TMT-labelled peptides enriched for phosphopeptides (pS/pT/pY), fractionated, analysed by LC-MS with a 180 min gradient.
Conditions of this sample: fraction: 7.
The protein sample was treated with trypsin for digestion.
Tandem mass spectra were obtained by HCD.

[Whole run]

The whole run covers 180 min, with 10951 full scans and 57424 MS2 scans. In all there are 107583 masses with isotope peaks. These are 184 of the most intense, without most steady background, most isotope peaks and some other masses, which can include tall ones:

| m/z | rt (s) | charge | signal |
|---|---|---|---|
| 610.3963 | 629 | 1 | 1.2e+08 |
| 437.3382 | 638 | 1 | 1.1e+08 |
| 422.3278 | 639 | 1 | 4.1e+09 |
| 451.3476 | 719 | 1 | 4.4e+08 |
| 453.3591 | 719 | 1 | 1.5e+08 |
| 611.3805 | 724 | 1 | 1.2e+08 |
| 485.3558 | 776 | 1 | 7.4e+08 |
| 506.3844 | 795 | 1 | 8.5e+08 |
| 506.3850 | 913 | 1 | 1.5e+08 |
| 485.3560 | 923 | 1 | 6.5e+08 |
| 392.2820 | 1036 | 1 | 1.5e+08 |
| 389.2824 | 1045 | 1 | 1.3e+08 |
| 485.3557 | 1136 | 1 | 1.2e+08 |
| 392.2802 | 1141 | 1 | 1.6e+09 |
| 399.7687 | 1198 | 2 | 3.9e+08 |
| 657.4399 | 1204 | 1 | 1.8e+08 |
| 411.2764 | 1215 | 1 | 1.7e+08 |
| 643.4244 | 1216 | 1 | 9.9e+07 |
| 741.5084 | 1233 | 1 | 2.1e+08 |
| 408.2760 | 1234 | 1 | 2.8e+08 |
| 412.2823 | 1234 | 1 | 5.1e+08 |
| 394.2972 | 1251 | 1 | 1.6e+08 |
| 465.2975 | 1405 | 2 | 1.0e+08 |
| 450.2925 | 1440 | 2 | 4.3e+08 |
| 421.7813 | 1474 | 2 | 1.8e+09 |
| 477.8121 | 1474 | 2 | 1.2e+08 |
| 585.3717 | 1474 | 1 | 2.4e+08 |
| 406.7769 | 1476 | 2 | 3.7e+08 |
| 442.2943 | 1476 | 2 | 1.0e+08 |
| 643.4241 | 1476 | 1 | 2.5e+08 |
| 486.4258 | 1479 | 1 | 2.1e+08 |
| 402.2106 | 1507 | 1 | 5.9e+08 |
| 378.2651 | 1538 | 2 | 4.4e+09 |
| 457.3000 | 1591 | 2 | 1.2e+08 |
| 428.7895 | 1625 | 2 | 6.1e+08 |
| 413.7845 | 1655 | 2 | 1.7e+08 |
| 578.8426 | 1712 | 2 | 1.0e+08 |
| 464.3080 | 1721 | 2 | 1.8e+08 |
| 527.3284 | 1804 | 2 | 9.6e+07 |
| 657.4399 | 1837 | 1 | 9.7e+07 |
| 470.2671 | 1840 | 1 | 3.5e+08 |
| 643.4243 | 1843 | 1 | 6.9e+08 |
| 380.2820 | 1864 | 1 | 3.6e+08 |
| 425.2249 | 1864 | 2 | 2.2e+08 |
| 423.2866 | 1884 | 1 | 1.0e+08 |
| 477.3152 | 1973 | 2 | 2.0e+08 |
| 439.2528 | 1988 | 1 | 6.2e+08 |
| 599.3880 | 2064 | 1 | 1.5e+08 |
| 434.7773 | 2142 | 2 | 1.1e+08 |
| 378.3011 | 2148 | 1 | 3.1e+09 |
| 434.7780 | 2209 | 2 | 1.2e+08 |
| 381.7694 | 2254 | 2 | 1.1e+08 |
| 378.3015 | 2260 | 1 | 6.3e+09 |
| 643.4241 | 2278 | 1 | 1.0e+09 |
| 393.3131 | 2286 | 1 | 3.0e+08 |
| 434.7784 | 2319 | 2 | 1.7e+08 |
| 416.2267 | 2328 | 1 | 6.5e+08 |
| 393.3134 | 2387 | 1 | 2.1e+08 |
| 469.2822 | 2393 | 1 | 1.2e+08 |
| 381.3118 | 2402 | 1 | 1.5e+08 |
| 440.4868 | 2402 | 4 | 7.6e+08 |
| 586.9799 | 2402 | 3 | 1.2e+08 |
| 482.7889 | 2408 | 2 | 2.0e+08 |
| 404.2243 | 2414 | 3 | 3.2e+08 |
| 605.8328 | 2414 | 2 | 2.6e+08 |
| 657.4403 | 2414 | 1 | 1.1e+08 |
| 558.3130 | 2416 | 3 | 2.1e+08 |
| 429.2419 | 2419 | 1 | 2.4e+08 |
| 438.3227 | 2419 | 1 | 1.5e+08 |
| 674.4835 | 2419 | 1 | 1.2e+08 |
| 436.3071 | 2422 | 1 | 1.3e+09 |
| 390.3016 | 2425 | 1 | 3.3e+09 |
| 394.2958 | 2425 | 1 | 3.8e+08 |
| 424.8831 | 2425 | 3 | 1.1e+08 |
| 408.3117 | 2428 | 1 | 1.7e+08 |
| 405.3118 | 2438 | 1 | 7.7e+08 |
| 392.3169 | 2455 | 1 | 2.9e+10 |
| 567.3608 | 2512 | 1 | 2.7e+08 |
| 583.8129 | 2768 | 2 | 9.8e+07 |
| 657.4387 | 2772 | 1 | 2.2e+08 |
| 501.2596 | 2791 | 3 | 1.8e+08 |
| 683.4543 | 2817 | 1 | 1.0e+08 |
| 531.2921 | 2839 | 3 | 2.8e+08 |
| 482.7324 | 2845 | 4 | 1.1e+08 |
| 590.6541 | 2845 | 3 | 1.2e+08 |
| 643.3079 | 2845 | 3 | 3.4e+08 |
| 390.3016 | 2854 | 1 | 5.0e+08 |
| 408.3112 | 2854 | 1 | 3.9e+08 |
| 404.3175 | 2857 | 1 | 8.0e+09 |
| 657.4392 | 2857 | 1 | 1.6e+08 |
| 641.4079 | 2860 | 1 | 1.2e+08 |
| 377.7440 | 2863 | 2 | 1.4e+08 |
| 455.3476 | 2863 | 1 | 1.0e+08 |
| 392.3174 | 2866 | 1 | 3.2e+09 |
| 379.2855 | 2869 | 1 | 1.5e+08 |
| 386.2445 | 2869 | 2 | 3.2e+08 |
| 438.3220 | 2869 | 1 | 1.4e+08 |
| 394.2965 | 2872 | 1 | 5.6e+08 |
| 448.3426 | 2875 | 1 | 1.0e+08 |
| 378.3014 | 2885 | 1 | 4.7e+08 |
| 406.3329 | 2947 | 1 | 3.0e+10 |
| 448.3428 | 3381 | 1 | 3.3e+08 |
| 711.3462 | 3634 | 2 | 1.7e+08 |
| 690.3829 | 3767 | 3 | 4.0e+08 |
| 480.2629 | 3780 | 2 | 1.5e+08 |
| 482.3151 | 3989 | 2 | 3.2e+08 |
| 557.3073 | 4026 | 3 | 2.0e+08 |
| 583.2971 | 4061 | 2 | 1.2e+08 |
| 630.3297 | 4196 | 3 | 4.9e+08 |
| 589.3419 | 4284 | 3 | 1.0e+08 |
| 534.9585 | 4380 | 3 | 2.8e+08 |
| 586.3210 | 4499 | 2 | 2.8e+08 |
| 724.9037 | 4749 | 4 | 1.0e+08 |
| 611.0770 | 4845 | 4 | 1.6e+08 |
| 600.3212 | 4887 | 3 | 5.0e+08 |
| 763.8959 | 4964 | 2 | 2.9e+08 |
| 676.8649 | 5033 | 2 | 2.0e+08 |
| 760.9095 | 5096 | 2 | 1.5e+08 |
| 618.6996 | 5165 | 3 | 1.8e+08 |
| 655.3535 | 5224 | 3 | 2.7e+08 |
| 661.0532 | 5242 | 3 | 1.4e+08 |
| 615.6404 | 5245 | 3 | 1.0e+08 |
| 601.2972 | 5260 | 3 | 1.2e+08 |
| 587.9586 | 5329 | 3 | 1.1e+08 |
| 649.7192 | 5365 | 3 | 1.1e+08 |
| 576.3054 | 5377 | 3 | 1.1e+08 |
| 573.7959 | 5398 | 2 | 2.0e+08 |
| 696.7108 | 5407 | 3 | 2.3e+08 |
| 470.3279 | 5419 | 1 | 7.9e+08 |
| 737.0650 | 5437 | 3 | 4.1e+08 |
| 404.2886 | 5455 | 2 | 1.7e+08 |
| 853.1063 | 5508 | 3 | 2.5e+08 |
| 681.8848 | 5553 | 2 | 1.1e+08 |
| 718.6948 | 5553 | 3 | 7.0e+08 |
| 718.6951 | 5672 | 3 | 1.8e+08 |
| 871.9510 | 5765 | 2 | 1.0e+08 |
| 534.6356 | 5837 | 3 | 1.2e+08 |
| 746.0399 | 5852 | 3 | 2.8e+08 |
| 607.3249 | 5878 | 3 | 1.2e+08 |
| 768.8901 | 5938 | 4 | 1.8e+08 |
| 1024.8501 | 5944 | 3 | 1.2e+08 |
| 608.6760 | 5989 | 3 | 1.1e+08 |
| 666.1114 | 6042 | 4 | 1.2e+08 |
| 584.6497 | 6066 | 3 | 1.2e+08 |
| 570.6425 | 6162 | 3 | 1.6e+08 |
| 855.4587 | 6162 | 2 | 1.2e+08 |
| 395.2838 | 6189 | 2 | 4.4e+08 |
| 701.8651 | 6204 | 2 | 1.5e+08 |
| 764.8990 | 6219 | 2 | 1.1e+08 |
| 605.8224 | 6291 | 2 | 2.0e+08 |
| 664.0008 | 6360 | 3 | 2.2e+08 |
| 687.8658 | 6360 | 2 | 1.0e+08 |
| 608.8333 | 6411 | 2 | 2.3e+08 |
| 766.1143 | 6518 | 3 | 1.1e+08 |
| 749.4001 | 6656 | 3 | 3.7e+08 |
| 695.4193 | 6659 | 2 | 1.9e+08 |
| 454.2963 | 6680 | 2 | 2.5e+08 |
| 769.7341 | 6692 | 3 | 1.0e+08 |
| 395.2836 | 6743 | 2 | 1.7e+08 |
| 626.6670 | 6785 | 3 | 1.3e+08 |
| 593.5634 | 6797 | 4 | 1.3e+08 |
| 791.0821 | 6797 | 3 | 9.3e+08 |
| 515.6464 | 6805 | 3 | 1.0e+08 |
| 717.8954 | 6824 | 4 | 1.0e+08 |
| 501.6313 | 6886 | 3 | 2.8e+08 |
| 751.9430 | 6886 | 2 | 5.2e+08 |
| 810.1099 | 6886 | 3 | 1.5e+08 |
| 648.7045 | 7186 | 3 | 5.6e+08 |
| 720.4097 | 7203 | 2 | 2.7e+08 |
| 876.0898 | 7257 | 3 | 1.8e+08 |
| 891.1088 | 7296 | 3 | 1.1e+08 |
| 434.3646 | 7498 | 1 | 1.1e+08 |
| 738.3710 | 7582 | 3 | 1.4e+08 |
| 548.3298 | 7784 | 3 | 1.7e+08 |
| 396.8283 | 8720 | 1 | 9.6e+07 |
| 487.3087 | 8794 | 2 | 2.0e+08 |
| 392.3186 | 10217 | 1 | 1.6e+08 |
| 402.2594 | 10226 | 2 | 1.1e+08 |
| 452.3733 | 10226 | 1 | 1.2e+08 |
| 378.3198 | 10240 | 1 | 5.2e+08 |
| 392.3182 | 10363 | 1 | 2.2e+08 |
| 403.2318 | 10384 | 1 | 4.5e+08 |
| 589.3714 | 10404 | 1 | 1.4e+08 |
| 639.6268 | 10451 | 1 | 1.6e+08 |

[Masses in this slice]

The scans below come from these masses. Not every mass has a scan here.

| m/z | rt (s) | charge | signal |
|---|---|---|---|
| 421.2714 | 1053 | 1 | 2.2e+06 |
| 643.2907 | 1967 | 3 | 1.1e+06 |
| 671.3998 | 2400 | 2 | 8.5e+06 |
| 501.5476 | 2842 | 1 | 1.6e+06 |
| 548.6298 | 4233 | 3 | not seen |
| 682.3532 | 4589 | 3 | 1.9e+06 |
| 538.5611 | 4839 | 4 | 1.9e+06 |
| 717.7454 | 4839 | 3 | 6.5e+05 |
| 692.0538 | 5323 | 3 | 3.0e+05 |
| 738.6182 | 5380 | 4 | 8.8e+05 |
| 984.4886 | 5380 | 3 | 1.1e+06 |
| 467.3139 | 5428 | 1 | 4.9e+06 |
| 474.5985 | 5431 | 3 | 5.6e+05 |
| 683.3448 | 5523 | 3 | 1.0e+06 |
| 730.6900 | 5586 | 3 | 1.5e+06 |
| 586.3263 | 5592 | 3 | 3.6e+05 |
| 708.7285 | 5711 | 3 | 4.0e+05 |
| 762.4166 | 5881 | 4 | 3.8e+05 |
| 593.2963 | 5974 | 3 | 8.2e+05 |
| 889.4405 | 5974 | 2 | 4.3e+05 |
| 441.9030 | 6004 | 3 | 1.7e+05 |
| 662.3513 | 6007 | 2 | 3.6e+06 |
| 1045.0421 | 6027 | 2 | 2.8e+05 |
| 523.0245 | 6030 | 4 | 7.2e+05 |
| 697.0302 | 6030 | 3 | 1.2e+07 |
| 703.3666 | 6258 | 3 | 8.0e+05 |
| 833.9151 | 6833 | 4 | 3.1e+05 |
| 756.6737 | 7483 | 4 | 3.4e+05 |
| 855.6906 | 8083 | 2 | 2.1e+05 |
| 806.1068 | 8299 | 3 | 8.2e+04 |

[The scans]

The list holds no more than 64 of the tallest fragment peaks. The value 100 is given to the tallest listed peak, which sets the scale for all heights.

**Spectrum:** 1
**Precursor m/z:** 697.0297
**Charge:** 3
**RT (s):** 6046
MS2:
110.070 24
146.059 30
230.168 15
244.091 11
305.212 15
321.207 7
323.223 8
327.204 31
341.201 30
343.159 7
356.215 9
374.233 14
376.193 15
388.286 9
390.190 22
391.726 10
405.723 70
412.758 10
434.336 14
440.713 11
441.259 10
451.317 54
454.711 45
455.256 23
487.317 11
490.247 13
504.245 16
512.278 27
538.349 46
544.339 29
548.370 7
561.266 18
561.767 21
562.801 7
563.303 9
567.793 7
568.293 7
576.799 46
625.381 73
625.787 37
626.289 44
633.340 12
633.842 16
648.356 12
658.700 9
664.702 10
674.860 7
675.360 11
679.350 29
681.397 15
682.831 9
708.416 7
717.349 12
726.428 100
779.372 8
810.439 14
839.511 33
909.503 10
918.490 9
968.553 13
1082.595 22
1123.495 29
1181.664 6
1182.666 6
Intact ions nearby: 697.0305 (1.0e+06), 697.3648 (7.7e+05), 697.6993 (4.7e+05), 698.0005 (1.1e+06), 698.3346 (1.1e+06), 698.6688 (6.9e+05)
Identified fragments:
451.317 → y1
538.349 → y2
625.381 → y3
726.428 → y4
839.511 → y5
968.553 → y6
1082.595 → y7
1181.664 → y8
779.372 → b4
390.190 → b4^2+
454.711 → b5^2+
504.245 → b6^2+
561.266 → b7^2+
625.787 → b8^2+
708.416 → y4-18
487.317 → b2-98
544.339 → b3-98
681.397 → b4-98
341.201 → b4-98^2+
810.439 → b5-98
405.723 → b5-98^2+
909.503 → b6-98
455.256 → b6-98^2+
512.278 → b7-98^2+
576.799 → b8-98^2+
633.340 → b9-98^2+
244.091 → internal NE
343.159 → internal EVN
110.070 → Imm-H
305.212 → whole tag
561.767 → b7^2+ iso1
626.289 → b8^2+ iso1
633.842 → b9-98^2+ iso1
1182.666 → y8 iso1
Likeliest peptide: [TMTpro]-S[Phospho]LGHEVNELTSSK[TMTpro]
ID confidence: near certain, 99%

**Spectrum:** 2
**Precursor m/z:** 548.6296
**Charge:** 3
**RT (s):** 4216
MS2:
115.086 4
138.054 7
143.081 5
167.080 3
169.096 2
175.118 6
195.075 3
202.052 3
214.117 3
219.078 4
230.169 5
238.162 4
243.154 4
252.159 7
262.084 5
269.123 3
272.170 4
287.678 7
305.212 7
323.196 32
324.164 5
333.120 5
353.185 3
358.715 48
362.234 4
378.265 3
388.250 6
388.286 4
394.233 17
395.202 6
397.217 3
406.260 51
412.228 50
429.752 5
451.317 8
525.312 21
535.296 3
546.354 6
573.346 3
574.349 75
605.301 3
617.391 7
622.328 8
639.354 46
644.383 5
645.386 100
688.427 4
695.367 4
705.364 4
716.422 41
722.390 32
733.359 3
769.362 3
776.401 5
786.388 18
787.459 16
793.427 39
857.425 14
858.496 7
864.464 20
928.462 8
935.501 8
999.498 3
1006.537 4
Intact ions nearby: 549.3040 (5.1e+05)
Identified fragments:
175.118 → y1
272.170 → y2
412.228 → y4
525.312 → y5
639.354 → y6
786.388 → y7
857.425 → y8
928.462 → y9
999.498 → y10
406.260 → b1
574.349 → b3
645.386 → b4
716.422 → b5
787.459 → b6
858.496 → b7
324.164 → y3-17
395.202 → y4-17
622.328 → y6-17
722.390 → y7-64
769.362 → y7-17
793.427 → y8-64
864.464 → y9-64
935.501 → y10-64
1006.537 → y11-64
378.265 → a1
546.354 → a3
617.391 → a4
688.427 → a5
115.086 → internal AA-28
143.081 → internal AA
167.080 → internal S[Dehydrated]P
169.096 → internal PA
214.117 → internal AAA
219.078 → internal AM[Oxidation]
262.084 → internal M[Oxidation]N
333.120 → internal AM[Oxidation]N
305.212 → whole tag
Likeliest peptide: [TMTpro]-TPAAAAAM[Oxidation]NLAS[Dehydrated]PR
ID confidence: very likely, 90%

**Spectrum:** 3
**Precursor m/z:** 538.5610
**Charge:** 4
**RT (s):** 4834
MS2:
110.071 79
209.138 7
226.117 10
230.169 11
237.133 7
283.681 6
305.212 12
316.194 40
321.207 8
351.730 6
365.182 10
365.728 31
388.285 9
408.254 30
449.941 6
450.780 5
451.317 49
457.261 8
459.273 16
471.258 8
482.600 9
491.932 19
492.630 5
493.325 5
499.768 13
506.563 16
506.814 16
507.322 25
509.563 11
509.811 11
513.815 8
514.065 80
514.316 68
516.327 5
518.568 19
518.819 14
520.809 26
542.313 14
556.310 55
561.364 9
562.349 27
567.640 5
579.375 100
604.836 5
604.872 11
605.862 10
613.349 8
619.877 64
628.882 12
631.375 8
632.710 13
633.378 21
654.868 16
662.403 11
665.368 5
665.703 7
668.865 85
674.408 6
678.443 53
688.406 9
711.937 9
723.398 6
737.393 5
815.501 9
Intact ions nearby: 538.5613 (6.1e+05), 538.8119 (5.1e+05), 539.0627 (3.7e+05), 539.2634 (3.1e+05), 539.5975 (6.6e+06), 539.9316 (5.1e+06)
Identified fragments:
451.317 → y1
579.375 → y2
678.443 → y3
815.501 → y4
408.254 → y4^2+
520.809 → y6^2+
605.862 → y8^2+
662.403 → y9^2+
711.937 → y10^2+
365.182 → b3^2+
471.258 → b5^2+
499.768 → b6^2+
556.310 → b7^2+
604.836 → b8^2+
668.865 → b9^2+
737.393 → b10^2+
491.932 → b10^3+
567.640 → b12^3+
561.364 → y2-18
562.349 → y2-17
631.375 → b3-98
316.194 → b3-98^2+
365.728 → b4-98^2+
450.780 → b6-98^2+
507.322 → b7-98^2+
619.877 → b9-98^2+
688.406 → b10-98^2+
514.065 → parent-98^4+
209.138 → internal HV-28
226.117 → internal PQ
237.133 → internal HV
110.071 → Imm-H
305.212 → whole tag
514.316 → parent-98^4+ iso1
Likeliest peptide: [TMTpro]-RST[Phospho]VLGLPQHVQK[TMTpro]
ID confidence: likely, 65%
Close rivals: [TMTpro]-RS[Phospho]TVLGLPQHVQK[TMTpro], long shot, 35%
Localization is not certain.

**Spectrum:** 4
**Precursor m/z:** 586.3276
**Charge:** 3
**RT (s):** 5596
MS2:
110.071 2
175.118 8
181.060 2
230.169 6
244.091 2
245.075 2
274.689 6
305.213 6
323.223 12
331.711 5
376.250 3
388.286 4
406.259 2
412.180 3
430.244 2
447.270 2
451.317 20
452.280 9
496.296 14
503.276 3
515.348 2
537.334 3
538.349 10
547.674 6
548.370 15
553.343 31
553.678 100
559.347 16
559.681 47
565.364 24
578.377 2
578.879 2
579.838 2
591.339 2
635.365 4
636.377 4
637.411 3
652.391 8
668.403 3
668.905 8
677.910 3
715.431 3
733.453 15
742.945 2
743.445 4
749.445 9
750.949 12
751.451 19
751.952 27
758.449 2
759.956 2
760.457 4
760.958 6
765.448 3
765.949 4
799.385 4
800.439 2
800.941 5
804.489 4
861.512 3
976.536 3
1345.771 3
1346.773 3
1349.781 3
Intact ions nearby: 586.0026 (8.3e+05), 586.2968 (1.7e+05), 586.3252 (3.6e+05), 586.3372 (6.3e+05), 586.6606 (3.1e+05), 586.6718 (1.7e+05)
Identified fragments:
451.317 → y1
538.349 → y2
652.391 → y3
452.280 → b1
565.364 → b2
733.453 → b4
804.489 → b5
861.512 → b6
976.536 → b7
635.365 → y3-17
305.213 → whole tag
Likeliest peptide: [TMTpro]-FLPAAGDENSK[TMTpro]
ID confidence: near certain, 99%

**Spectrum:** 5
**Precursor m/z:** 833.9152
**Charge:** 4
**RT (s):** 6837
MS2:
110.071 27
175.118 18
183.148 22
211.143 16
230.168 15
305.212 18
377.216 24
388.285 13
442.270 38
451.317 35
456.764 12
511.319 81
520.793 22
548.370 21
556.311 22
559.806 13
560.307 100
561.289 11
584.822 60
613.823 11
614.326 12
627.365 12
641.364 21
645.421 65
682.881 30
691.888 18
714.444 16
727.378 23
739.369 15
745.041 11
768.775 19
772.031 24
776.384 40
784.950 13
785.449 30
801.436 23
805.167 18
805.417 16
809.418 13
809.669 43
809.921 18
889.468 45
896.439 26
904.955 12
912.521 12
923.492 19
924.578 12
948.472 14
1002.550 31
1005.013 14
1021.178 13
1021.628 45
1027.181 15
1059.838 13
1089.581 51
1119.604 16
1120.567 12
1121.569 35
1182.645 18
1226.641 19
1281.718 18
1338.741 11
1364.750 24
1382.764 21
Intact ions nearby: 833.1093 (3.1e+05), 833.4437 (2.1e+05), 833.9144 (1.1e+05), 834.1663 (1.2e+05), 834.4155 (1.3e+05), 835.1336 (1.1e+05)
Identified fragments:
175.118 → y1
776.384 → y7
889.468 → y8
1002.550 → y9
1089.581 → y10
1226.641 → y11
613.823 → y11^2+
904.955 → b11-98^2+
948.472 → b12-98^2+
1005.013 → b13-98^2+
809.418 → parent-98^4+
110.071 → Imm-H
305.212 → whole tag
614.326 → y11^2+ iso1
809.669 → parent-98^4+ iso1
809.921 → parent-98^4+ iso2
Likeliest peptide: [TMTpro]-S[Phospho]TQAAEDK[TMTpro]EEESLHSIISNTEAVR
ID confidence: likely, 65%
Close rivals: [TMTpro]-ST[Phospho]QAAEDK[TMTpro]EEESLHSIISNTEAVR, long shot, 25%
Localization is not certain.

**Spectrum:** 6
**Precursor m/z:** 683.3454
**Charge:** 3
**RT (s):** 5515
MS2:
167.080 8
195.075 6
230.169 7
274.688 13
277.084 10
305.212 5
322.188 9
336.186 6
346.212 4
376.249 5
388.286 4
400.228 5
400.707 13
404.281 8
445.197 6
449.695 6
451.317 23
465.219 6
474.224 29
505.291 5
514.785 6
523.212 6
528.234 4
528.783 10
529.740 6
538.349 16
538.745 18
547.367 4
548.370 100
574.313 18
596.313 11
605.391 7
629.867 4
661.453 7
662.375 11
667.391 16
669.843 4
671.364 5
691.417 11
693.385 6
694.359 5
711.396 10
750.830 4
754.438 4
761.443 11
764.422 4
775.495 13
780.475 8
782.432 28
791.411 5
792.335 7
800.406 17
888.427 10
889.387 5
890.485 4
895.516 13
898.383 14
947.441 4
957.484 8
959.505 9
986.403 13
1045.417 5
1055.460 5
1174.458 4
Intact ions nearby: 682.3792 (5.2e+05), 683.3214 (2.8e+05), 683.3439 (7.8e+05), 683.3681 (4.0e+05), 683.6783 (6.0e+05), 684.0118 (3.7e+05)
Identified fragments:
451.317 → y1
548.370 → y2
274.688 → y2^2+
661.453 → y3
775.495 → y4
376.249 → b1
505.291 → b2
898.383 → b5
1045.417 → b6
1174.458 → b7
574.313 → b3-98
671.364 → b4-98
800.406 → b5-98
947.441 → b6-98
305.212 → whole tag
Likeliest peptide: [TMTpro]-AES[Phospho]PEM[Oxidation]EVNLPK[TMTpro]
ID confidence: near certain, 99%

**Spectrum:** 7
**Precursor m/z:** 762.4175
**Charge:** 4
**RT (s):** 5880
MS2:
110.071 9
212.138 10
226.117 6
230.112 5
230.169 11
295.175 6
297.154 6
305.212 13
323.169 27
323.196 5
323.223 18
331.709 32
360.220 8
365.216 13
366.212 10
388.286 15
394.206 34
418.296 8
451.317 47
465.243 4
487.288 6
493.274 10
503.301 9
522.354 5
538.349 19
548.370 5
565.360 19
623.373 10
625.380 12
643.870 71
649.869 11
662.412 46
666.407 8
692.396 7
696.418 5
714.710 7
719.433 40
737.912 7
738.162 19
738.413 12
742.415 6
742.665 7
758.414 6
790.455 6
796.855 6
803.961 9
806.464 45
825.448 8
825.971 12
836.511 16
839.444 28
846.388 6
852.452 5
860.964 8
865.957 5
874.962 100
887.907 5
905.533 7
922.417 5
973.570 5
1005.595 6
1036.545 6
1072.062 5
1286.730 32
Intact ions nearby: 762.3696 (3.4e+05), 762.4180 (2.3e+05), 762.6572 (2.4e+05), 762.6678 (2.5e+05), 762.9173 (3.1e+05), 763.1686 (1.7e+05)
Identified fragments:
451.317 → y1
565.360 → y2
662.412 → y3
331.709 → y3^2+
719.433 → y4
360.220 → y4^2+
806.464 → y5
905.533 → y6
649.869 → y10^2+
418.296 → b1
1005.595 → b7
503.301 → b7^2+
839.444 → b13^2+
874.962 → b14^2+
323.196 → y3-17^2+
1286.730 → b10-98
643.870 → b10-98^2+
692.396 → b11-98^2+
790.455 → b13-98^2+
825.971 → b14-98^2+
865.957 → b14-18^2+
548.370 → a3
226.117 → internal PQ
297.154 → internal PQA
323.169 → internal PPQ
365.216 → internal PPVA
394.206 → internal APPQ
493.274 → internal PPQAV
305.212 → whole tag
Likeliest peptide: [TMTpro]-LSAVSSRPTT[Phospho]PPVAPPQAVSGPNK[TMTpro]
ID confidence: likely, 70%
Close rivals: [TMTpro]-LSAVSSRPT[Phospho]TPPVAPPQAVSGPNK[TMTpro], long shot, 25%
Localization is not certain.

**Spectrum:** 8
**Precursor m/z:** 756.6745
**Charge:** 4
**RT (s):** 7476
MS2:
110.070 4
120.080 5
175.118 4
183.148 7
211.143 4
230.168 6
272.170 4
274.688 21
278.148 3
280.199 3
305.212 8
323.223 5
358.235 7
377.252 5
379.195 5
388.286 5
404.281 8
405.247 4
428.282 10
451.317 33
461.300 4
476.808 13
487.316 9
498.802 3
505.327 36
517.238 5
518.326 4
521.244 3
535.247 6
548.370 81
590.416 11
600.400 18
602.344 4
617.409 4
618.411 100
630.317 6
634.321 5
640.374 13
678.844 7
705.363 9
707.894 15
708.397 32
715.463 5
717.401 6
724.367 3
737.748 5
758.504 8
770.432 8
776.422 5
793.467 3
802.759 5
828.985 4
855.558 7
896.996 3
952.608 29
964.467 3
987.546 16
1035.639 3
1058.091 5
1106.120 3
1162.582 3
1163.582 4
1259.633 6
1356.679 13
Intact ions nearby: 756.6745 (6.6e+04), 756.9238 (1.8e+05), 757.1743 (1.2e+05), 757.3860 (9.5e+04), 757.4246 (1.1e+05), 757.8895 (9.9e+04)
Identified fragments:
451.317 → y1
548.370 → y2
274.688 → y2^2+
758.504 → y4
855.558 → y5
428.282 → y5^2+
952.608 → y6
476.808 → y6^2+
802.759 → y20^3+
404.281 → b1
505.327 → b2
618.411 → b3
715.463 → b4
1035.639 → y7-98
518.326 → y7-98^2+
793.467 → y12-98^2+
828.985 → y13-98^2+
1106.120 → y19-98^2+
487.316 → b2-18
600.400 → b3-18
987.546 → b17-98^2+
590.416 → a3
183.148 → internal IP-28
211.143 → internal IP
379.195 → internal PPPS
405.247 → internal IPPP
110.070 → Imm-H
305.212 → whole tag
Likeliest peptide: [TMTpro]-VTIPPPSSSVAISNHVT[Phospho]PPPIPK[TMTpro]
ID confidence: very likely, 90%
Close rivals: [TMTpro]-VTIPPPSSSVAIS[Phospho]NHVTPPPIPK[TMTpro], long shot, 5%
Localization is not certain.

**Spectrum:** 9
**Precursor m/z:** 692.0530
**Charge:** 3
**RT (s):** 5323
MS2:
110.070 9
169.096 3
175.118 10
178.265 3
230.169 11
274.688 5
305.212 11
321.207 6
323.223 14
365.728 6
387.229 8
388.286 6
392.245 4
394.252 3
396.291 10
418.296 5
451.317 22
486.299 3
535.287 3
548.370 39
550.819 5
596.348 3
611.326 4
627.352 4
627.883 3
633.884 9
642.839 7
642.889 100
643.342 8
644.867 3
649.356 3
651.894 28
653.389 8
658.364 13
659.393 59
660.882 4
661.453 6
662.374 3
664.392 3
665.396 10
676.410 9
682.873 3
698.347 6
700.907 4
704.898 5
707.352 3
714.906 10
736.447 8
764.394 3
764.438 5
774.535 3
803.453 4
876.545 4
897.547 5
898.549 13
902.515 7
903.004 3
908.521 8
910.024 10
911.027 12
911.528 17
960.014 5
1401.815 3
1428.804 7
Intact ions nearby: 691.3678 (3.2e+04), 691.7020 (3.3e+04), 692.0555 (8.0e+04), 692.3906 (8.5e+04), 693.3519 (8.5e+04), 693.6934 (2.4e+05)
Identified fragments:
451.317 → y1
548.370 → y2
274.688 → y2^2+
661.453 → y3
876.545 → y5
392.245 → b1
535.287 → b6^2+
707.352 → b9^2+
365.728 → b4-98^2+
486.299 → b6-98^2+
550.819 → b7-98^2+
658.364 → b9-98^2+
698.347 → b9-18^2+
1428.804 → b10-98
714.906 → b10-98^2+
659.393 → parent-98^3+
305.212 → whole tag
Likeliest peptide: [TMTpro]-SRLS[Phospho]LQESQLPK[TMTpro]
ID confidence: very likely, 85%
Close rivals: [TMTpro]-S[Phospho]RLSLQESQLPK[TMTpro], long shot, 10%
Localization is not certain.

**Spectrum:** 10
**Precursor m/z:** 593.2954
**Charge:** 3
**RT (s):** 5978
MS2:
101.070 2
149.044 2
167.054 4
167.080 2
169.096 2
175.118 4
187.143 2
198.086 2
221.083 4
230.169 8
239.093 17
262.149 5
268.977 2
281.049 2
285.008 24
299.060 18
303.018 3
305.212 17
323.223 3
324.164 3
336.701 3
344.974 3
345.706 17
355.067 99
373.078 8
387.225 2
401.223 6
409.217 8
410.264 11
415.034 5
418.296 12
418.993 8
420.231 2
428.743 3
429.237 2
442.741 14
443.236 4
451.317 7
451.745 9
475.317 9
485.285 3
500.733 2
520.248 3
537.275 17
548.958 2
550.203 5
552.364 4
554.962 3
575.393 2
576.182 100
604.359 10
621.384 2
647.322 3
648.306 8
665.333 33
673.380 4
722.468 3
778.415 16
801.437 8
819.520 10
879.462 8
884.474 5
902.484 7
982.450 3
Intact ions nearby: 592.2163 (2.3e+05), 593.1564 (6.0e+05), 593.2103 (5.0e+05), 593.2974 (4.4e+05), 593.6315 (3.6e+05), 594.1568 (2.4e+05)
Identified fragments:
175.118 → y1
262.149 → y2
409.217 → y3
537.275 → y4
665.333 → y5
778.415 → y6
879.462 → y7
418.296 → b1
475.317 → b2
604.359 → b3
520.248 → y4-17
647.322 → y5-18
648.306 → y5-17
324.164 → y5-18^2+
673.380 → b4-98
801.437 → b5-98
902.484 → b6-98
982.450 → b6-18
101.070 → Imm-Q
305.212 → whole tag
Likeliest peptide: [TMTpro]-LGES[Phospho]QTLQQFSR
ID confidence: near certain, 99%

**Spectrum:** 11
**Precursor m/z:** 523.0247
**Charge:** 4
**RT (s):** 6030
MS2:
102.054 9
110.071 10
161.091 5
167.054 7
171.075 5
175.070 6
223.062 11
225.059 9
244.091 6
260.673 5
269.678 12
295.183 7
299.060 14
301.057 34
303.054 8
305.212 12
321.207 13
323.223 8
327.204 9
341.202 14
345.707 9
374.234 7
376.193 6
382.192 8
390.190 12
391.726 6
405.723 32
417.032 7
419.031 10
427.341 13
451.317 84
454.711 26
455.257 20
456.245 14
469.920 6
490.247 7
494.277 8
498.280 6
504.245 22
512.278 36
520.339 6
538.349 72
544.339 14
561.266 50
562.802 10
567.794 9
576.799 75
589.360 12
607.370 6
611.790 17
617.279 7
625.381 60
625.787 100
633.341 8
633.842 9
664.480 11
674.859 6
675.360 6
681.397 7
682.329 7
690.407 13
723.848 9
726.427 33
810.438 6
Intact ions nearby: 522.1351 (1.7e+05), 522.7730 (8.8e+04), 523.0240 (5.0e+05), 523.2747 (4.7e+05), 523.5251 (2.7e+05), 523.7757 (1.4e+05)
The same neutral mass as scan 1, in a different charge state and at about the same time. Recurring here: that scan's b5^2+, b6^2+, b7^2+, b8^2+, y1, y2, y3 and y4.
Identified fragments:
451.317 → y1
538.349 → y2
269.678 → y2^2+
625.381 → y3
726.427 → y4
390.190 → b4^2+
454.711 → b5^2+
504.245 → b6^2+
561.266 → b7^2+
625.787 → b8^2+
682.329 → b9^2+
520.339 → y2-18
260.673 → y2-18^2+
607.370 → y3-18
544.339 → b3-98
681.397 → b4-98
341.202 → b4-98^2+
810.438 → b5-98
405.723 → b5-98^2+
455.257 → b6-98^2+
512.278 → b7-98^2+
576.799 → b8-98^2+
617.279 → b8-17^2+
633.341 → b9-98^2+
723.848 → b10-18^2+
175.070 → internal SS
244.091 → internal NE
456.245 → internal VNEL
102.054 → Imm-E
110.071 → Imm-H
305.212 → whole tag
633.842 → b9-98^2+ iso1
Likeliest peptide: [TMTpro]-S[Phospho]LGHEVNELTSSK[TMTpro]
ID confidence: near certain, 98%

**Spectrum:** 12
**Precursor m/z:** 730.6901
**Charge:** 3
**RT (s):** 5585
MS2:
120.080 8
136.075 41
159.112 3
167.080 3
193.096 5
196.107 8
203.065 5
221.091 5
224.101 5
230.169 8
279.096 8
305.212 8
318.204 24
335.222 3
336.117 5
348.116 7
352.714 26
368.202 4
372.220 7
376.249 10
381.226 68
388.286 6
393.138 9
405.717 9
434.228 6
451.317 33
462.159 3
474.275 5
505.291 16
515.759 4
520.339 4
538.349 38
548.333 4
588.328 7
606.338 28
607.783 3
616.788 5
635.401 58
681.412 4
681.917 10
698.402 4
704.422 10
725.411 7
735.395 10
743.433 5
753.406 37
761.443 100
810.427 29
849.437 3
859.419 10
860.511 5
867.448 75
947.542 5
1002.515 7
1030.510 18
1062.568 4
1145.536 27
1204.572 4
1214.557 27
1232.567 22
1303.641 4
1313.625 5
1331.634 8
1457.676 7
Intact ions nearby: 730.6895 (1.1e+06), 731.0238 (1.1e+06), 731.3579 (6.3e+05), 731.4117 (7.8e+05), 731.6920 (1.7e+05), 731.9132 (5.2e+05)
Identified fragments:
451.317 → y1
538.349 → y2
635.401 → y3
318.204 → y3^2+
859.419 → y5
376.249 → b1
505.291 → b2
606.338 → b3
753.406 → b4
810.427 → b5
867.448 → b6
1030.510 → b7
1145.536 → b8
1232.567 → b9
1331.634 → b10
520.339 → y2-18
704.422 → y4-98
352.714 → y4-98^2+
761.443 → y5-98
381.226 → y5-98^2+
860.511 → y6-98
947.542 → y7-98
474.275 → y7-98^2+
1062.568 → y8-98
588.328 → b3-18
735.395 → b4-18
849.437 → b6-18
1214.557 → b9-18
1313.625 → b10-18
1457.676 → b12-98
725.411 → a4
1002.515 → a7
1204.572 → a9
1303.641 → a10
193.096 → internal GY-28
203.065 → internal DS
221.091 → internal GY
279.096 → internal YD
336.117 → internal GYD
393.138 → internal GGYD
120.080 → Imm-F
136.075 → Imm-Y
305.212 → whole tag
Likeliest peptide: [TMTpro]-AETFGGYDSVGS[Phospho]PSK[TMTpro]
ID confidence: near certain, 99%

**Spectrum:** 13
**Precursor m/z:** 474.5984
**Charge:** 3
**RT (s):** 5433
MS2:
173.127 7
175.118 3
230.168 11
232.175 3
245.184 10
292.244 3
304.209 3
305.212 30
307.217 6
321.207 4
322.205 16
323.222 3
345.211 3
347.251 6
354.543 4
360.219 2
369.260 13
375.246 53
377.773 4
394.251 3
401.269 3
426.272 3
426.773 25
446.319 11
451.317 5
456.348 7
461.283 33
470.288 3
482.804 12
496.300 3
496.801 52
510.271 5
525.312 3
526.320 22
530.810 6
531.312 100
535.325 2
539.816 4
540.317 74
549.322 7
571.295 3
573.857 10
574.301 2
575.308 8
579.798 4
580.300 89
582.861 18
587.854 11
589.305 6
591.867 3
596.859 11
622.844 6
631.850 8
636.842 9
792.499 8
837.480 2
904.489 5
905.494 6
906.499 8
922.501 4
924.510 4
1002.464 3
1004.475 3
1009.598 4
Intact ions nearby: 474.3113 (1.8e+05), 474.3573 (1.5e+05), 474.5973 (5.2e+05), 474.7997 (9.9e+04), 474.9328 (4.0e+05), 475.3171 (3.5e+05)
Identified fragments:
245.184 → y2
369.260 → b1^2+
426.773 → b2^2+
510.271 → b3^2+
589.305 → b5^2+
461.283 → b3-98^2+
496.801 → b4-98^2+
540.317 → b5-98^2+
580.300 → b5-18^2+
596.859 → b6-98^2+
636.842 → b6-18^2+
305.212 → whole tag
Likeliest peptide: [TMTpro]-K[TMTpro]DS[Phospho]ASII
ID confidence: near certain, 99%

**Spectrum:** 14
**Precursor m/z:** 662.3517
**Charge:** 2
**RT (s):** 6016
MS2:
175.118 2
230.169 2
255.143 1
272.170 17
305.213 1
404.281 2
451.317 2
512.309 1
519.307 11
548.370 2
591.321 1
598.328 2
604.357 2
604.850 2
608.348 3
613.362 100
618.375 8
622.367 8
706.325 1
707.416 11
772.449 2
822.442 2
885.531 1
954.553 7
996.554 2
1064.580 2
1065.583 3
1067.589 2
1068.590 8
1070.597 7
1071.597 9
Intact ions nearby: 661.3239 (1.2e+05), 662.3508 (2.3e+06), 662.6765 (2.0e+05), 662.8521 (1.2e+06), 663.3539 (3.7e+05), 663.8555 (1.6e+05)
Identified fragments:
175.118 → y1
272.170 → y2
706.325 → y6
404.281 → b1
519.307 → b2
618.375 → b3
772.449 → b5
885.531 → b6
255.143 → y2-17
608.348 → y6-98
707.416 → y7-98
822.442 → y8-98
954.553 → b7-98
613.362 → parent-98^2+
305.213 → whole tag
Likeliest peptide: [TMTpro]-VDVPGLS[Phospho]PR
ID confidence: near certain, 99%

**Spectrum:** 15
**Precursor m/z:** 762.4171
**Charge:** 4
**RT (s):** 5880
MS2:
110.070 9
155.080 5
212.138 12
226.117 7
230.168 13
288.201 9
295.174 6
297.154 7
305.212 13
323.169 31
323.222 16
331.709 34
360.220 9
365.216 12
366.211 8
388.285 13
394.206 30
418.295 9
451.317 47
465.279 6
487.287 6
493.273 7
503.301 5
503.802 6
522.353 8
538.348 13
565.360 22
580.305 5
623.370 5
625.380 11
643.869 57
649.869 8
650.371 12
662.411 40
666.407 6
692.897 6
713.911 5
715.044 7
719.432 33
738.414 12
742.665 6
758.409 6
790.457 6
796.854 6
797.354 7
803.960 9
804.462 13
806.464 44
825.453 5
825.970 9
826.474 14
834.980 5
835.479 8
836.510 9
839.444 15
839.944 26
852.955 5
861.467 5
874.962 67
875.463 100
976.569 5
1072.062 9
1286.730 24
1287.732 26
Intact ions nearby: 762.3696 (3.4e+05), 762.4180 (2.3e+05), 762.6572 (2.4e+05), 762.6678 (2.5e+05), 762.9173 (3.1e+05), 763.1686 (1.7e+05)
Identified fragments:
451.317 → y1
565.360 → y2
662.411 → y3
331.709 → y3^2+
719.432 → y4
360.220 → y4^2+
806.464 → y5
976.569 → y7
649.869 → y10^2+
418.295 → b1
503.301 → b7^2+
839.444 → b13^2+
874.962 → b14^2+
1286.730 → b10-98
643.869 → b10-98^2+
790.457 → b13-98^2+
825.970 → b14-98^2+
155.080 → internal GP
226.117 → internal PQ
297.154 → internal PQA
323.169 → internal PPQ
365.216 → internal PPVA
394.206 → internal APPQ
493.273 → internal PPQAV
580.305 → internal PPQAVS
305.212 → whole tag
503.802 → b7^2+ iso1
650.371 → y10^2+ iso1
826.474 → b14-98^2+ iso1
839.944 → b13^2+ iso1
875.463 → b14^2+ iso1
1287.732 → b10-98 iso1
Likeliest peptide: [TMTpro]-LSAVSSRPTT[Phospho]PPVAPPQAVSGPNK[TMTpro]
ID confidence: toss-up, 45%
Close rivals: [TMTpro]-LS[Phospho]AVSSRPTTPPVAPPQAVSGPNK[TMTpro], long shot, 15%; [TMTpro]-LSAVSSRPT[Phospho]TPPVAPPQAVSGPNK[TMTpro], long shot, 10%; [TMTpro]-LSAVS[Phospho]SRPTTPPVAPPQAVSGPNK[TMTpro], long shot, 10%
Localization is not certain.

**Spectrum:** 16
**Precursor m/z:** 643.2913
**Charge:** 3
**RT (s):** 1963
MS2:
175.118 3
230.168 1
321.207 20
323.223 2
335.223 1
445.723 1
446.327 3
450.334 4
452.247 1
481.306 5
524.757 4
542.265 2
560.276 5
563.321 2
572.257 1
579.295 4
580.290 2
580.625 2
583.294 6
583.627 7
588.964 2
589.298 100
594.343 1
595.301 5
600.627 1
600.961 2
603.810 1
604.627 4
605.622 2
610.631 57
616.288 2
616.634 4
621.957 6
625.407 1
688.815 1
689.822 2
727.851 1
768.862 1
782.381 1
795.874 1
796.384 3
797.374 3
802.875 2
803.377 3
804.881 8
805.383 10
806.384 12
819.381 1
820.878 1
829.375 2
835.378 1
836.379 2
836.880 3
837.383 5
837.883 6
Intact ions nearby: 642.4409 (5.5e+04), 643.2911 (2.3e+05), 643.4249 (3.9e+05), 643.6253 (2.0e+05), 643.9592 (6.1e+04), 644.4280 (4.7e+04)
Identified fragments:
175.118 → y1
560.276 → y5
445.723 → y8^2+
524.757 → y10^2+
452.247 → b1
542.265 → y5-18
616.288 → y13-98^2+
689.822 → y14-98^2+
782.381 → b5-98
727.851 → b12-98^2+
610.631 → parent-98^3+
621.957 → parent-64^3+
Likeliest peptide: [TMTpro]-M[Oxidation]FGGS[Phospho]GTSSRPSSNR
ID confidence: very likely, 85%

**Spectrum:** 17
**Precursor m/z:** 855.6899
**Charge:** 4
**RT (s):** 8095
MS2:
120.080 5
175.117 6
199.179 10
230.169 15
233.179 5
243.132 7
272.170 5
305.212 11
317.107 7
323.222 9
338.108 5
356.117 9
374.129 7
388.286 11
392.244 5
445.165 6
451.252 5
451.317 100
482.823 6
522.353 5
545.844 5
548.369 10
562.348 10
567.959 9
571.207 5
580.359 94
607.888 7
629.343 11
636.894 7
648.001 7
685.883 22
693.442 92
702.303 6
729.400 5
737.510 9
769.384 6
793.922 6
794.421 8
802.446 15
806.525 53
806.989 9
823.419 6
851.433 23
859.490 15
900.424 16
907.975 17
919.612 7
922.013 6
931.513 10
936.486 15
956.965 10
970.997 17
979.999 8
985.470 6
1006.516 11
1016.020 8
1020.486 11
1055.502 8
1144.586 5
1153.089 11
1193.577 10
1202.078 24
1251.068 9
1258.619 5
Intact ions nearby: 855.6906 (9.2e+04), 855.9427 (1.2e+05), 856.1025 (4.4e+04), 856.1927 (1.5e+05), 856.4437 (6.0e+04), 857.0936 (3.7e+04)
Identified fragments:
451.317 → y1
580.359 → y2
693.442 → y3
806.525 → y4
919.612 → y5
737.510 → b1
482.823 → b3^2+
900.424 → b10^2+
956.965 → b11^2+
985.470 → b12^2+
1251.068 → b19^2+
562.348 → y2-18
802.446 → y14-17^2+
545.844 → b5-98^2+
629.343 → b6-98^2+
685.883 → b7-98^2+
729.400 → b8-98^2+
769.384 → b8-18^2+
793.922 → b9-98^2+
907.975 → b11-98^2+
936.486 → b12-98^2+
979.999 → b13-98^2+
1020.486 → b13-17^2+
1055.502 → b14-18^2+
1202.078 → b19-98^2+
1258.619 → b20-98^2+
851.433 → parent-17^4+
243.132 → internal LE
317.107 → internal GSGD
338.108 → internal GS[Phospho]L
305.212 → whole tag
794.421 → b9-98^2+ iso1
Likeliest peptide: [TMTpro]-K[TMTpro]LNS[Phospho]GS[Phospho]LSEDLGSAGGSGDIILEK[TMTpro]
ID confidence: near certain, 98%

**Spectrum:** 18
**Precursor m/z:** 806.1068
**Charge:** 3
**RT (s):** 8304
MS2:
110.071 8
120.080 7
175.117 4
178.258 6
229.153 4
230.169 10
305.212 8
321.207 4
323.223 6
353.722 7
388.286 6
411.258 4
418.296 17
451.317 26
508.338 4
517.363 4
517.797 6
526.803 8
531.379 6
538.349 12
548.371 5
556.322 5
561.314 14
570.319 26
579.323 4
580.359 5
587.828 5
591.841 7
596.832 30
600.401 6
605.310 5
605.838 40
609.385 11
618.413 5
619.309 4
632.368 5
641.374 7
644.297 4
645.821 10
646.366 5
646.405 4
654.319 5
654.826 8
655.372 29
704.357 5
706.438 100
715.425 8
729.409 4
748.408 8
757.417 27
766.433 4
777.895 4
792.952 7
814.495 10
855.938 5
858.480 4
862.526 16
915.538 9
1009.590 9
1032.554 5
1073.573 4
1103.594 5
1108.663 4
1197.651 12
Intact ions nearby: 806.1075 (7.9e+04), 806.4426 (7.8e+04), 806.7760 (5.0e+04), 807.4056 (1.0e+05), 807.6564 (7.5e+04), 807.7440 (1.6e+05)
Identified fragments:
451.317 → y1
538.349 → y2
609.385 → y3
706.438 → y4
353.722 → y4^2+
862.526 → y6
1009.590 → y7
1108.663 → y8
418.296 → b1
531.379 → b2
619.309 → b8^2+
654.826 → b9^2+
704.357 → b10^2+
777.895 → b11^2+
855.938 → b13^2+
600.401 → b3-98
715.425 → b4-98
814.495 → b5-98
915.538 → b6-98
526.803 → b7-98^2+
570.319 → b8-98^2+
605.838 → b9-98^2+
645.821 → b9-18^2+
655.372 → b10-98^2+
757.417 → b12-98^2+
110.071 → Imm-H
120.080 → Imm-F
305.212 → whole tag
Likeliest peptide: [TMTpro]-ILS[Phospho]DVTHSAVFGVPASK[TMTpro]
ID confidence: likely, 75%
Close rivals: [TMTpro]-ILSDVT[Phospho]HSAVFGVPASK[TMTpro], long shot, 10%
Localization is not certain.

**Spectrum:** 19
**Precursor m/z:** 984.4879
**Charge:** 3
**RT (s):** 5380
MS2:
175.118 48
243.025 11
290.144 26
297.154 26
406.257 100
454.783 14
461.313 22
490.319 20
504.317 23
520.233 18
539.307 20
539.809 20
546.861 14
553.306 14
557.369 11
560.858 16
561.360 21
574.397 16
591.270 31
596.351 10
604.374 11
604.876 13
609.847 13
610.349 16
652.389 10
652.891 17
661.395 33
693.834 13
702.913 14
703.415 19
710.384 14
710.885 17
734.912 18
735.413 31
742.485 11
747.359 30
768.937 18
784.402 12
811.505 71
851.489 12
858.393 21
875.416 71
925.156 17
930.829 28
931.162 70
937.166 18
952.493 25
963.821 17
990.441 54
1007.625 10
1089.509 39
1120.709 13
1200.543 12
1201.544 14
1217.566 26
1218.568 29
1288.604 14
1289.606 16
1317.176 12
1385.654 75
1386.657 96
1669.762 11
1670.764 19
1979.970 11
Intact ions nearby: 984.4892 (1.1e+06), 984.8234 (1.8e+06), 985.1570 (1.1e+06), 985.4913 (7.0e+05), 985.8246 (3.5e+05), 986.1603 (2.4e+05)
Identified fragments:
175.118 → y1
290.144 → y2
520.233 → y4
591.270 → y5
747.359 → y7
875.416 → y8
990.441 → y9
1089.509 → y10
1217.566 → y11
1288.604 → y12
1385.654 → y13
461.313 → b1
574.397 → b2
742.485 → b4
553.306 → b7^2+
609.847 → b8^2+
710.384 → b10^2+
858.393 → y8-17
1200.543 → y11-17
1669.762 → y16-64
557.369 → b2-17
811.505 → b5-98
406.257 → b5-98^2+
454.783 → b6-98^2+
1007.625 → b7-98
504.317 → b7-98^2+
1120.709 → b8-98
560.858 → b8-98^2+
604.374 → b9-98^2+
661.395 → b10-98^2+
734.912 → b11-98^2+
297.154 → internal PAQ
561.360 → b8-98^2+ iso1
604.876 → b9-98^2+ iso1
610.349 → b8^2+ iso1
710.885 → b10^2+ iso1
735.413 → b11-98^2+ iso1
1201.544 → y11-17 iso1
1218.568 → y11 iso1
1289.606 → y12 iso1
1386.657 → y13 iso1
1670.764 → y16-64 iso1
Likeliest peptide: [TMTpro]-RLPAS[Phospho]PVISNM[Oxidation]PAQVDQGVATEDR
ID confidence: near certain, 99%

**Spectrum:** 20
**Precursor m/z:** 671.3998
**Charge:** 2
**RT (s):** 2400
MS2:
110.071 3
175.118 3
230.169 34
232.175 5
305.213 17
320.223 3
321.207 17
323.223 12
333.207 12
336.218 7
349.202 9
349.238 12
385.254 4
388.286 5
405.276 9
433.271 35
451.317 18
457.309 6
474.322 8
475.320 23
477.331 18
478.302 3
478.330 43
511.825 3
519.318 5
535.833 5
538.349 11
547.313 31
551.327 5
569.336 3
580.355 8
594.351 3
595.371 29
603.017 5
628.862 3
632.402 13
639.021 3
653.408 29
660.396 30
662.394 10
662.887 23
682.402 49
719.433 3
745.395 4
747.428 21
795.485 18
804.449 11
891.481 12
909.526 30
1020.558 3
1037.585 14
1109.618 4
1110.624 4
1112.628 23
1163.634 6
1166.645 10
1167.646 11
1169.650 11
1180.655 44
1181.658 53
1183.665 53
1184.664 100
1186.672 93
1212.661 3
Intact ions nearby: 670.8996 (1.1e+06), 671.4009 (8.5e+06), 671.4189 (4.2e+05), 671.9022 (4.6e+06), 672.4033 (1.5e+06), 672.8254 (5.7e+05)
Identified fragments:
451.317 → y1
538.349 → y2
595.371 → y3
682.402 → y4
795.485 → y5
909.526 → y6
433.271 → b1
547.313 → b2
660.396 → b3
747.428 → b4
804.449 → b5
891.481 → b6
405.276 → a1
519.318 → a2
632.402 → a3
719.433 → a4
662.394 → parent-18^2+
662.887 → parent-17^2+
305.213 → whole tag
Likeliest peptide: [TMTpro]-QNLSGSK[TMTpro]
ID confidence: near certain, 99%

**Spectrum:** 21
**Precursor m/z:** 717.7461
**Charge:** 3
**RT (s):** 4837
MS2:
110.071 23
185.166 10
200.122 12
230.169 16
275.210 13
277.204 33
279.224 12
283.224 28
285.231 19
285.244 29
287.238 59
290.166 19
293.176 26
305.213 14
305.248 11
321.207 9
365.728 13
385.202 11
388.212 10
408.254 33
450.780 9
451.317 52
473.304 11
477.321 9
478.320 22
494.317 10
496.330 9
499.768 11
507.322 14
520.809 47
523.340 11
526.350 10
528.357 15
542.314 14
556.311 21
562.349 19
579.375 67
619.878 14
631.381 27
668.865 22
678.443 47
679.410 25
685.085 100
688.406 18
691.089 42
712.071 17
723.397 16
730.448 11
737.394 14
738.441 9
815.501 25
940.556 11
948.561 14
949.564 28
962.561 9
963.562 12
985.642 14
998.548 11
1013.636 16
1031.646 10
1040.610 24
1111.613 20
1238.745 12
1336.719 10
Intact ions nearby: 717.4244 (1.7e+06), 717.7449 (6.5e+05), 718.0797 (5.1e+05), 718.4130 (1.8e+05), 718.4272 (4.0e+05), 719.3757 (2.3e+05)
Identified fragments:
451.317 → y1
579.375 → y2
678.443 → y3
815.501 → y4
408.254 → y4^2+
1040.610 → y6
520.809 → y6^2+
499.768 → b6^2+
1111.613 → b7
556.311 → b7^2+
1336.719 → b9
668.865 → b9^2+
737.394 → b10^2+
562.349 → y2-17
631.381 → b3-98
730.448 → b4-98
365.728 → b4-98^2+
450.780 → b6-98^2+
1013.636 → b7-98
507.322 → b7-98^2+
1238.745 → b9-98
619.878 → b9-98^2+
688.406 → b10-98^2+
685.085 → parent-98^3+
712.071 → parent-17^3+
110.071 → Imm-H
305.213 → whole tag
Likeliest peptide: [TMTpro]-RS[Phospho]TVLGLPQHVQK[TMTpro]
ID confidence: toss-up, 60%
Close rivals: [TMTpro]-RST[Phospho]VLGLPQHVQK[TMTpro], long shot, 35%
Localization is not certain.

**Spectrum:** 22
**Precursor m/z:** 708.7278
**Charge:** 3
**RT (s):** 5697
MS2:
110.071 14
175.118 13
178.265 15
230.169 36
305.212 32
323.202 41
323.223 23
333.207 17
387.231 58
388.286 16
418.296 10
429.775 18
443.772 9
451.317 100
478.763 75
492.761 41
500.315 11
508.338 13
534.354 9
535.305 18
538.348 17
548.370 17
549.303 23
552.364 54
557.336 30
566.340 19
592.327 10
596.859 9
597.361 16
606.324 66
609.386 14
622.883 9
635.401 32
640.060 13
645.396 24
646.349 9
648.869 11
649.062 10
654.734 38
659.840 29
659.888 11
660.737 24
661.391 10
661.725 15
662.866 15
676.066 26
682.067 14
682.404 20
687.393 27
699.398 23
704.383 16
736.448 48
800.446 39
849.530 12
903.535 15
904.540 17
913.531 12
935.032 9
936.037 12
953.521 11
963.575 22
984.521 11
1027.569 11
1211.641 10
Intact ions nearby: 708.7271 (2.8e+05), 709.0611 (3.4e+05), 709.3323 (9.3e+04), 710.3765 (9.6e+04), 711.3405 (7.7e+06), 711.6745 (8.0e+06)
Identified fragments:
451.317 → y1
552.364 → y2
699.398 → y3
800.446 → y4
913.531 → y5
1027.569 → y6
984.521 → b5
492.761 → b5^2+
549.303 → b6^2+
1211.641 → b7
606.324 → b7^2+
662.866 → b8^2+
534.354 → y2-18
635.401 → y3-64
736.448 → y4-64
849.530 → y5-64
963.575 → y6-64
645.396 → b3-98
323.202 → b3-98^2+
387.231 → b4-98^2+
443.772 → b5-98^2+
500.315 → b6-98^2+
557.336 → b7-98^2+
704.383 → b9-18^2+
676.066 → parent-98^3+
687.393 → parent-64^3+
305.212 → whole tag
Likeliest peptide: [TMTpro]-RTT[Phospho]QIINITM[Oxidation]TK[TMTpro]
ID confidence: very likely, 85%
Close rivals: [TMTpro]-RT[Phospho]TQIINITM[Oxidation]TK[TMTpro], long shot, 15%
Localization is not certain.

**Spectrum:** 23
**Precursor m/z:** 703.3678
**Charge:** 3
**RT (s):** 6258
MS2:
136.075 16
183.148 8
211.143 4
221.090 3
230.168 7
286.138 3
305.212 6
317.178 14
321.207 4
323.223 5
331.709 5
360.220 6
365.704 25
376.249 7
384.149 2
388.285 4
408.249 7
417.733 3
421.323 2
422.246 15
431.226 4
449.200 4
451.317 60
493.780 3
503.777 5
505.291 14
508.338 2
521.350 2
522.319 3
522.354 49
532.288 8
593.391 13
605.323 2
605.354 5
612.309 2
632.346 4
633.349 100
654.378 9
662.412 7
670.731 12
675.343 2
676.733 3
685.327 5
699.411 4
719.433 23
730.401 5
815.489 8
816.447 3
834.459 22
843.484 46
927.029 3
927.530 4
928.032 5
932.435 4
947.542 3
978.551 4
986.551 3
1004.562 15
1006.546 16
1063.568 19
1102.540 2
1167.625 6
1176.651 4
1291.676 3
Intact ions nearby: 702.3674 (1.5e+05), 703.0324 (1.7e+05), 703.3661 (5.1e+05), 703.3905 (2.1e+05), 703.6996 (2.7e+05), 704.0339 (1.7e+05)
Identified fragments:
451.317 → y1
522.354 → y2
593.391 → y3
932.435 → y6
1102.540 → y8
376.249 → b1
505.291 → b2
633.349 → b3
730.401 → b4
843.484 → b5
1006.546 → b6
1063.568 → b7
1176.651 → b8
1291.676 → b9
662.412 → y4-98
331.709 → y4-98^2+
719.433 → y5-98
360.220 → y5-98^2+
834.459 → y6-98
417.733 → y6-98^2+
947.542 → y7-98
1004.562 → y8-98
1167.625 → y9-98
605.354 → a3
815.489 → a5
978.551 → a6
183.148 → internal PL-28
211.143 → internal PL
221.090 → internal YG
286.138 → internal GLD
431.226 → internal PLYG
449.200 → internal YGLD
136.075 → Imm-Y
305.212 → whole tag
Likeliest peptide: [TMTpro]-AEQPLYGLDGS[Phospho]AAK[TMTpro]
ID confidence: near certain, 99%

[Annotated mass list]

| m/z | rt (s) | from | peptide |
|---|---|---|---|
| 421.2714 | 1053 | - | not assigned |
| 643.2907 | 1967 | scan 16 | [TMTpro]-M[Oxidation]FGGS[Phospho]GTSSRPSSNR |
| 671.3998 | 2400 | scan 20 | [TMTpro]-QNLSGSK[TMTpro] |
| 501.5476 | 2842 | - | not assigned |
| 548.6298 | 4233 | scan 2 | [TMTpro]-TPAAAAAM[Oxidation]NLAS[Dehydrated]PR |
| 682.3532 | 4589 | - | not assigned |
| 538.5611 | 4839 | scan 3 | [TMTpro]-RST[Phospho]VLGLPQHVQK[TMTpro] (site uncertain) |
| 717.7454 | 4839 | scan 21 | [TMTpro]-RS[Phospho]TVLGLPQHVQK[TMTpro] (site uncertain) |
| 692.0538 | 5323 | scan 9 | [TMTpro]-SRLS[Phospho]LQESQLPK[TMTpro] (site uncertain) |
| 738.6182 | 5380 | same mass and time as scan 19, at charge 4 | [TMTpro]-RLPAS[Phospho]PVISNM[Oxidation]PAQVDQGVATEDR |
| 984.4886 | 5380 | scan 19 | [TMTpro]-RLPAS[Phospho]PVISNM[Oxidation]PAQVDQGVATEDR |
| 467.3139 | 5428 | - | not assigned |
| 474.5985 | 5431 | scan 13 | [TMTpro]-K[TMTpro]DS[Phospho]ASII |
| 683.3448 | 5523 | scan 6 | [TMTpro]-AES[Phospho]PEM[Oxidation]EVNLPK[TMTpro] |
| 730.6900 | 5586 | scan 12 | [TMTpro]-AETFGGYDSVGS[Phospho]PSK[TMTpro] |
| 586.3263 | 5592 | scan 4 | [TMTpro]-FLPAAGDENSK[TMTpro] |
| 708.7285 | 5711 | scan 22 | [TMTpro]-RTT[Phospho]QIINITM[Oxidation]TK[TMTpro] (site uncertain) |
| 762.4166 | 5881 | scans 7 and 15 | [TMTpro]-LSAVSSRPTT[Phospho]PPVAPPQAVSGPNK[TMTpro] (site uncertain) |
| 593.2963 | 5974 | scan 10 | [TMTpro]-LGES[Phospho]QTLQQFSR |
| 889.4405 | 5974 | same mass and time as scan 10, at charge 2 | [TMTpro]-LGES[Phospho]QTLQQFSR |
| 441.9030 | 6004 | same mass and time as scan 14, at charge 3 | [TMTpro]-VDVPGLS[Phospho]PR |
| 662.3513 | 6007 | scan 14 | [TMTpro]-VDVPGLS[Phospho]PR |
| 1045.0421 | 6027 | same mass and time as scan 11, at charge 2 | [TMTpro]-S[Phospho]LGHEVNELTSSK[TMTpro] |
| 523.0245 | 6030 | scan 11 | [TMTpro]-S[Phospho]LGHEVNELTSSK[TMTpro] |
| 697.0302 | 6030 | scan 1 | [TMTpro]-S[Phospho]LGHEVNELTSSK[TMTpro] |
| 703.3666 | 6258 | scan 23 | [TMTpro]-AEQPLYGLDGS[Phospho]AAK[TMTpro] |
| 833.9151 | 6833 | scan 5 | [TMTpro]-S[Phospho]TQAAEDK[TMTpro]EEESLHSIISNTEAVR (site uncertain) |
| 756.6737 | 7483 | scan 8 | [TMTpro]-VTIPPPSSSVAISNHVT[Phospho]PPPIPK[TMTpro] (site uncertain) |
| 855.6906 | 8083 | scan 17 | [TMTpro]-K[TMTpro]LNS[Phospho]GS[Phospho]LSEDLGSAGGSGDIILEK[TMTpro] |
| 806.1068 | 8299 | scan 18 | [TMTpro]-ILS[Phospho]DVTHSAVFGVPASK[TMTpro] (site uncertain) |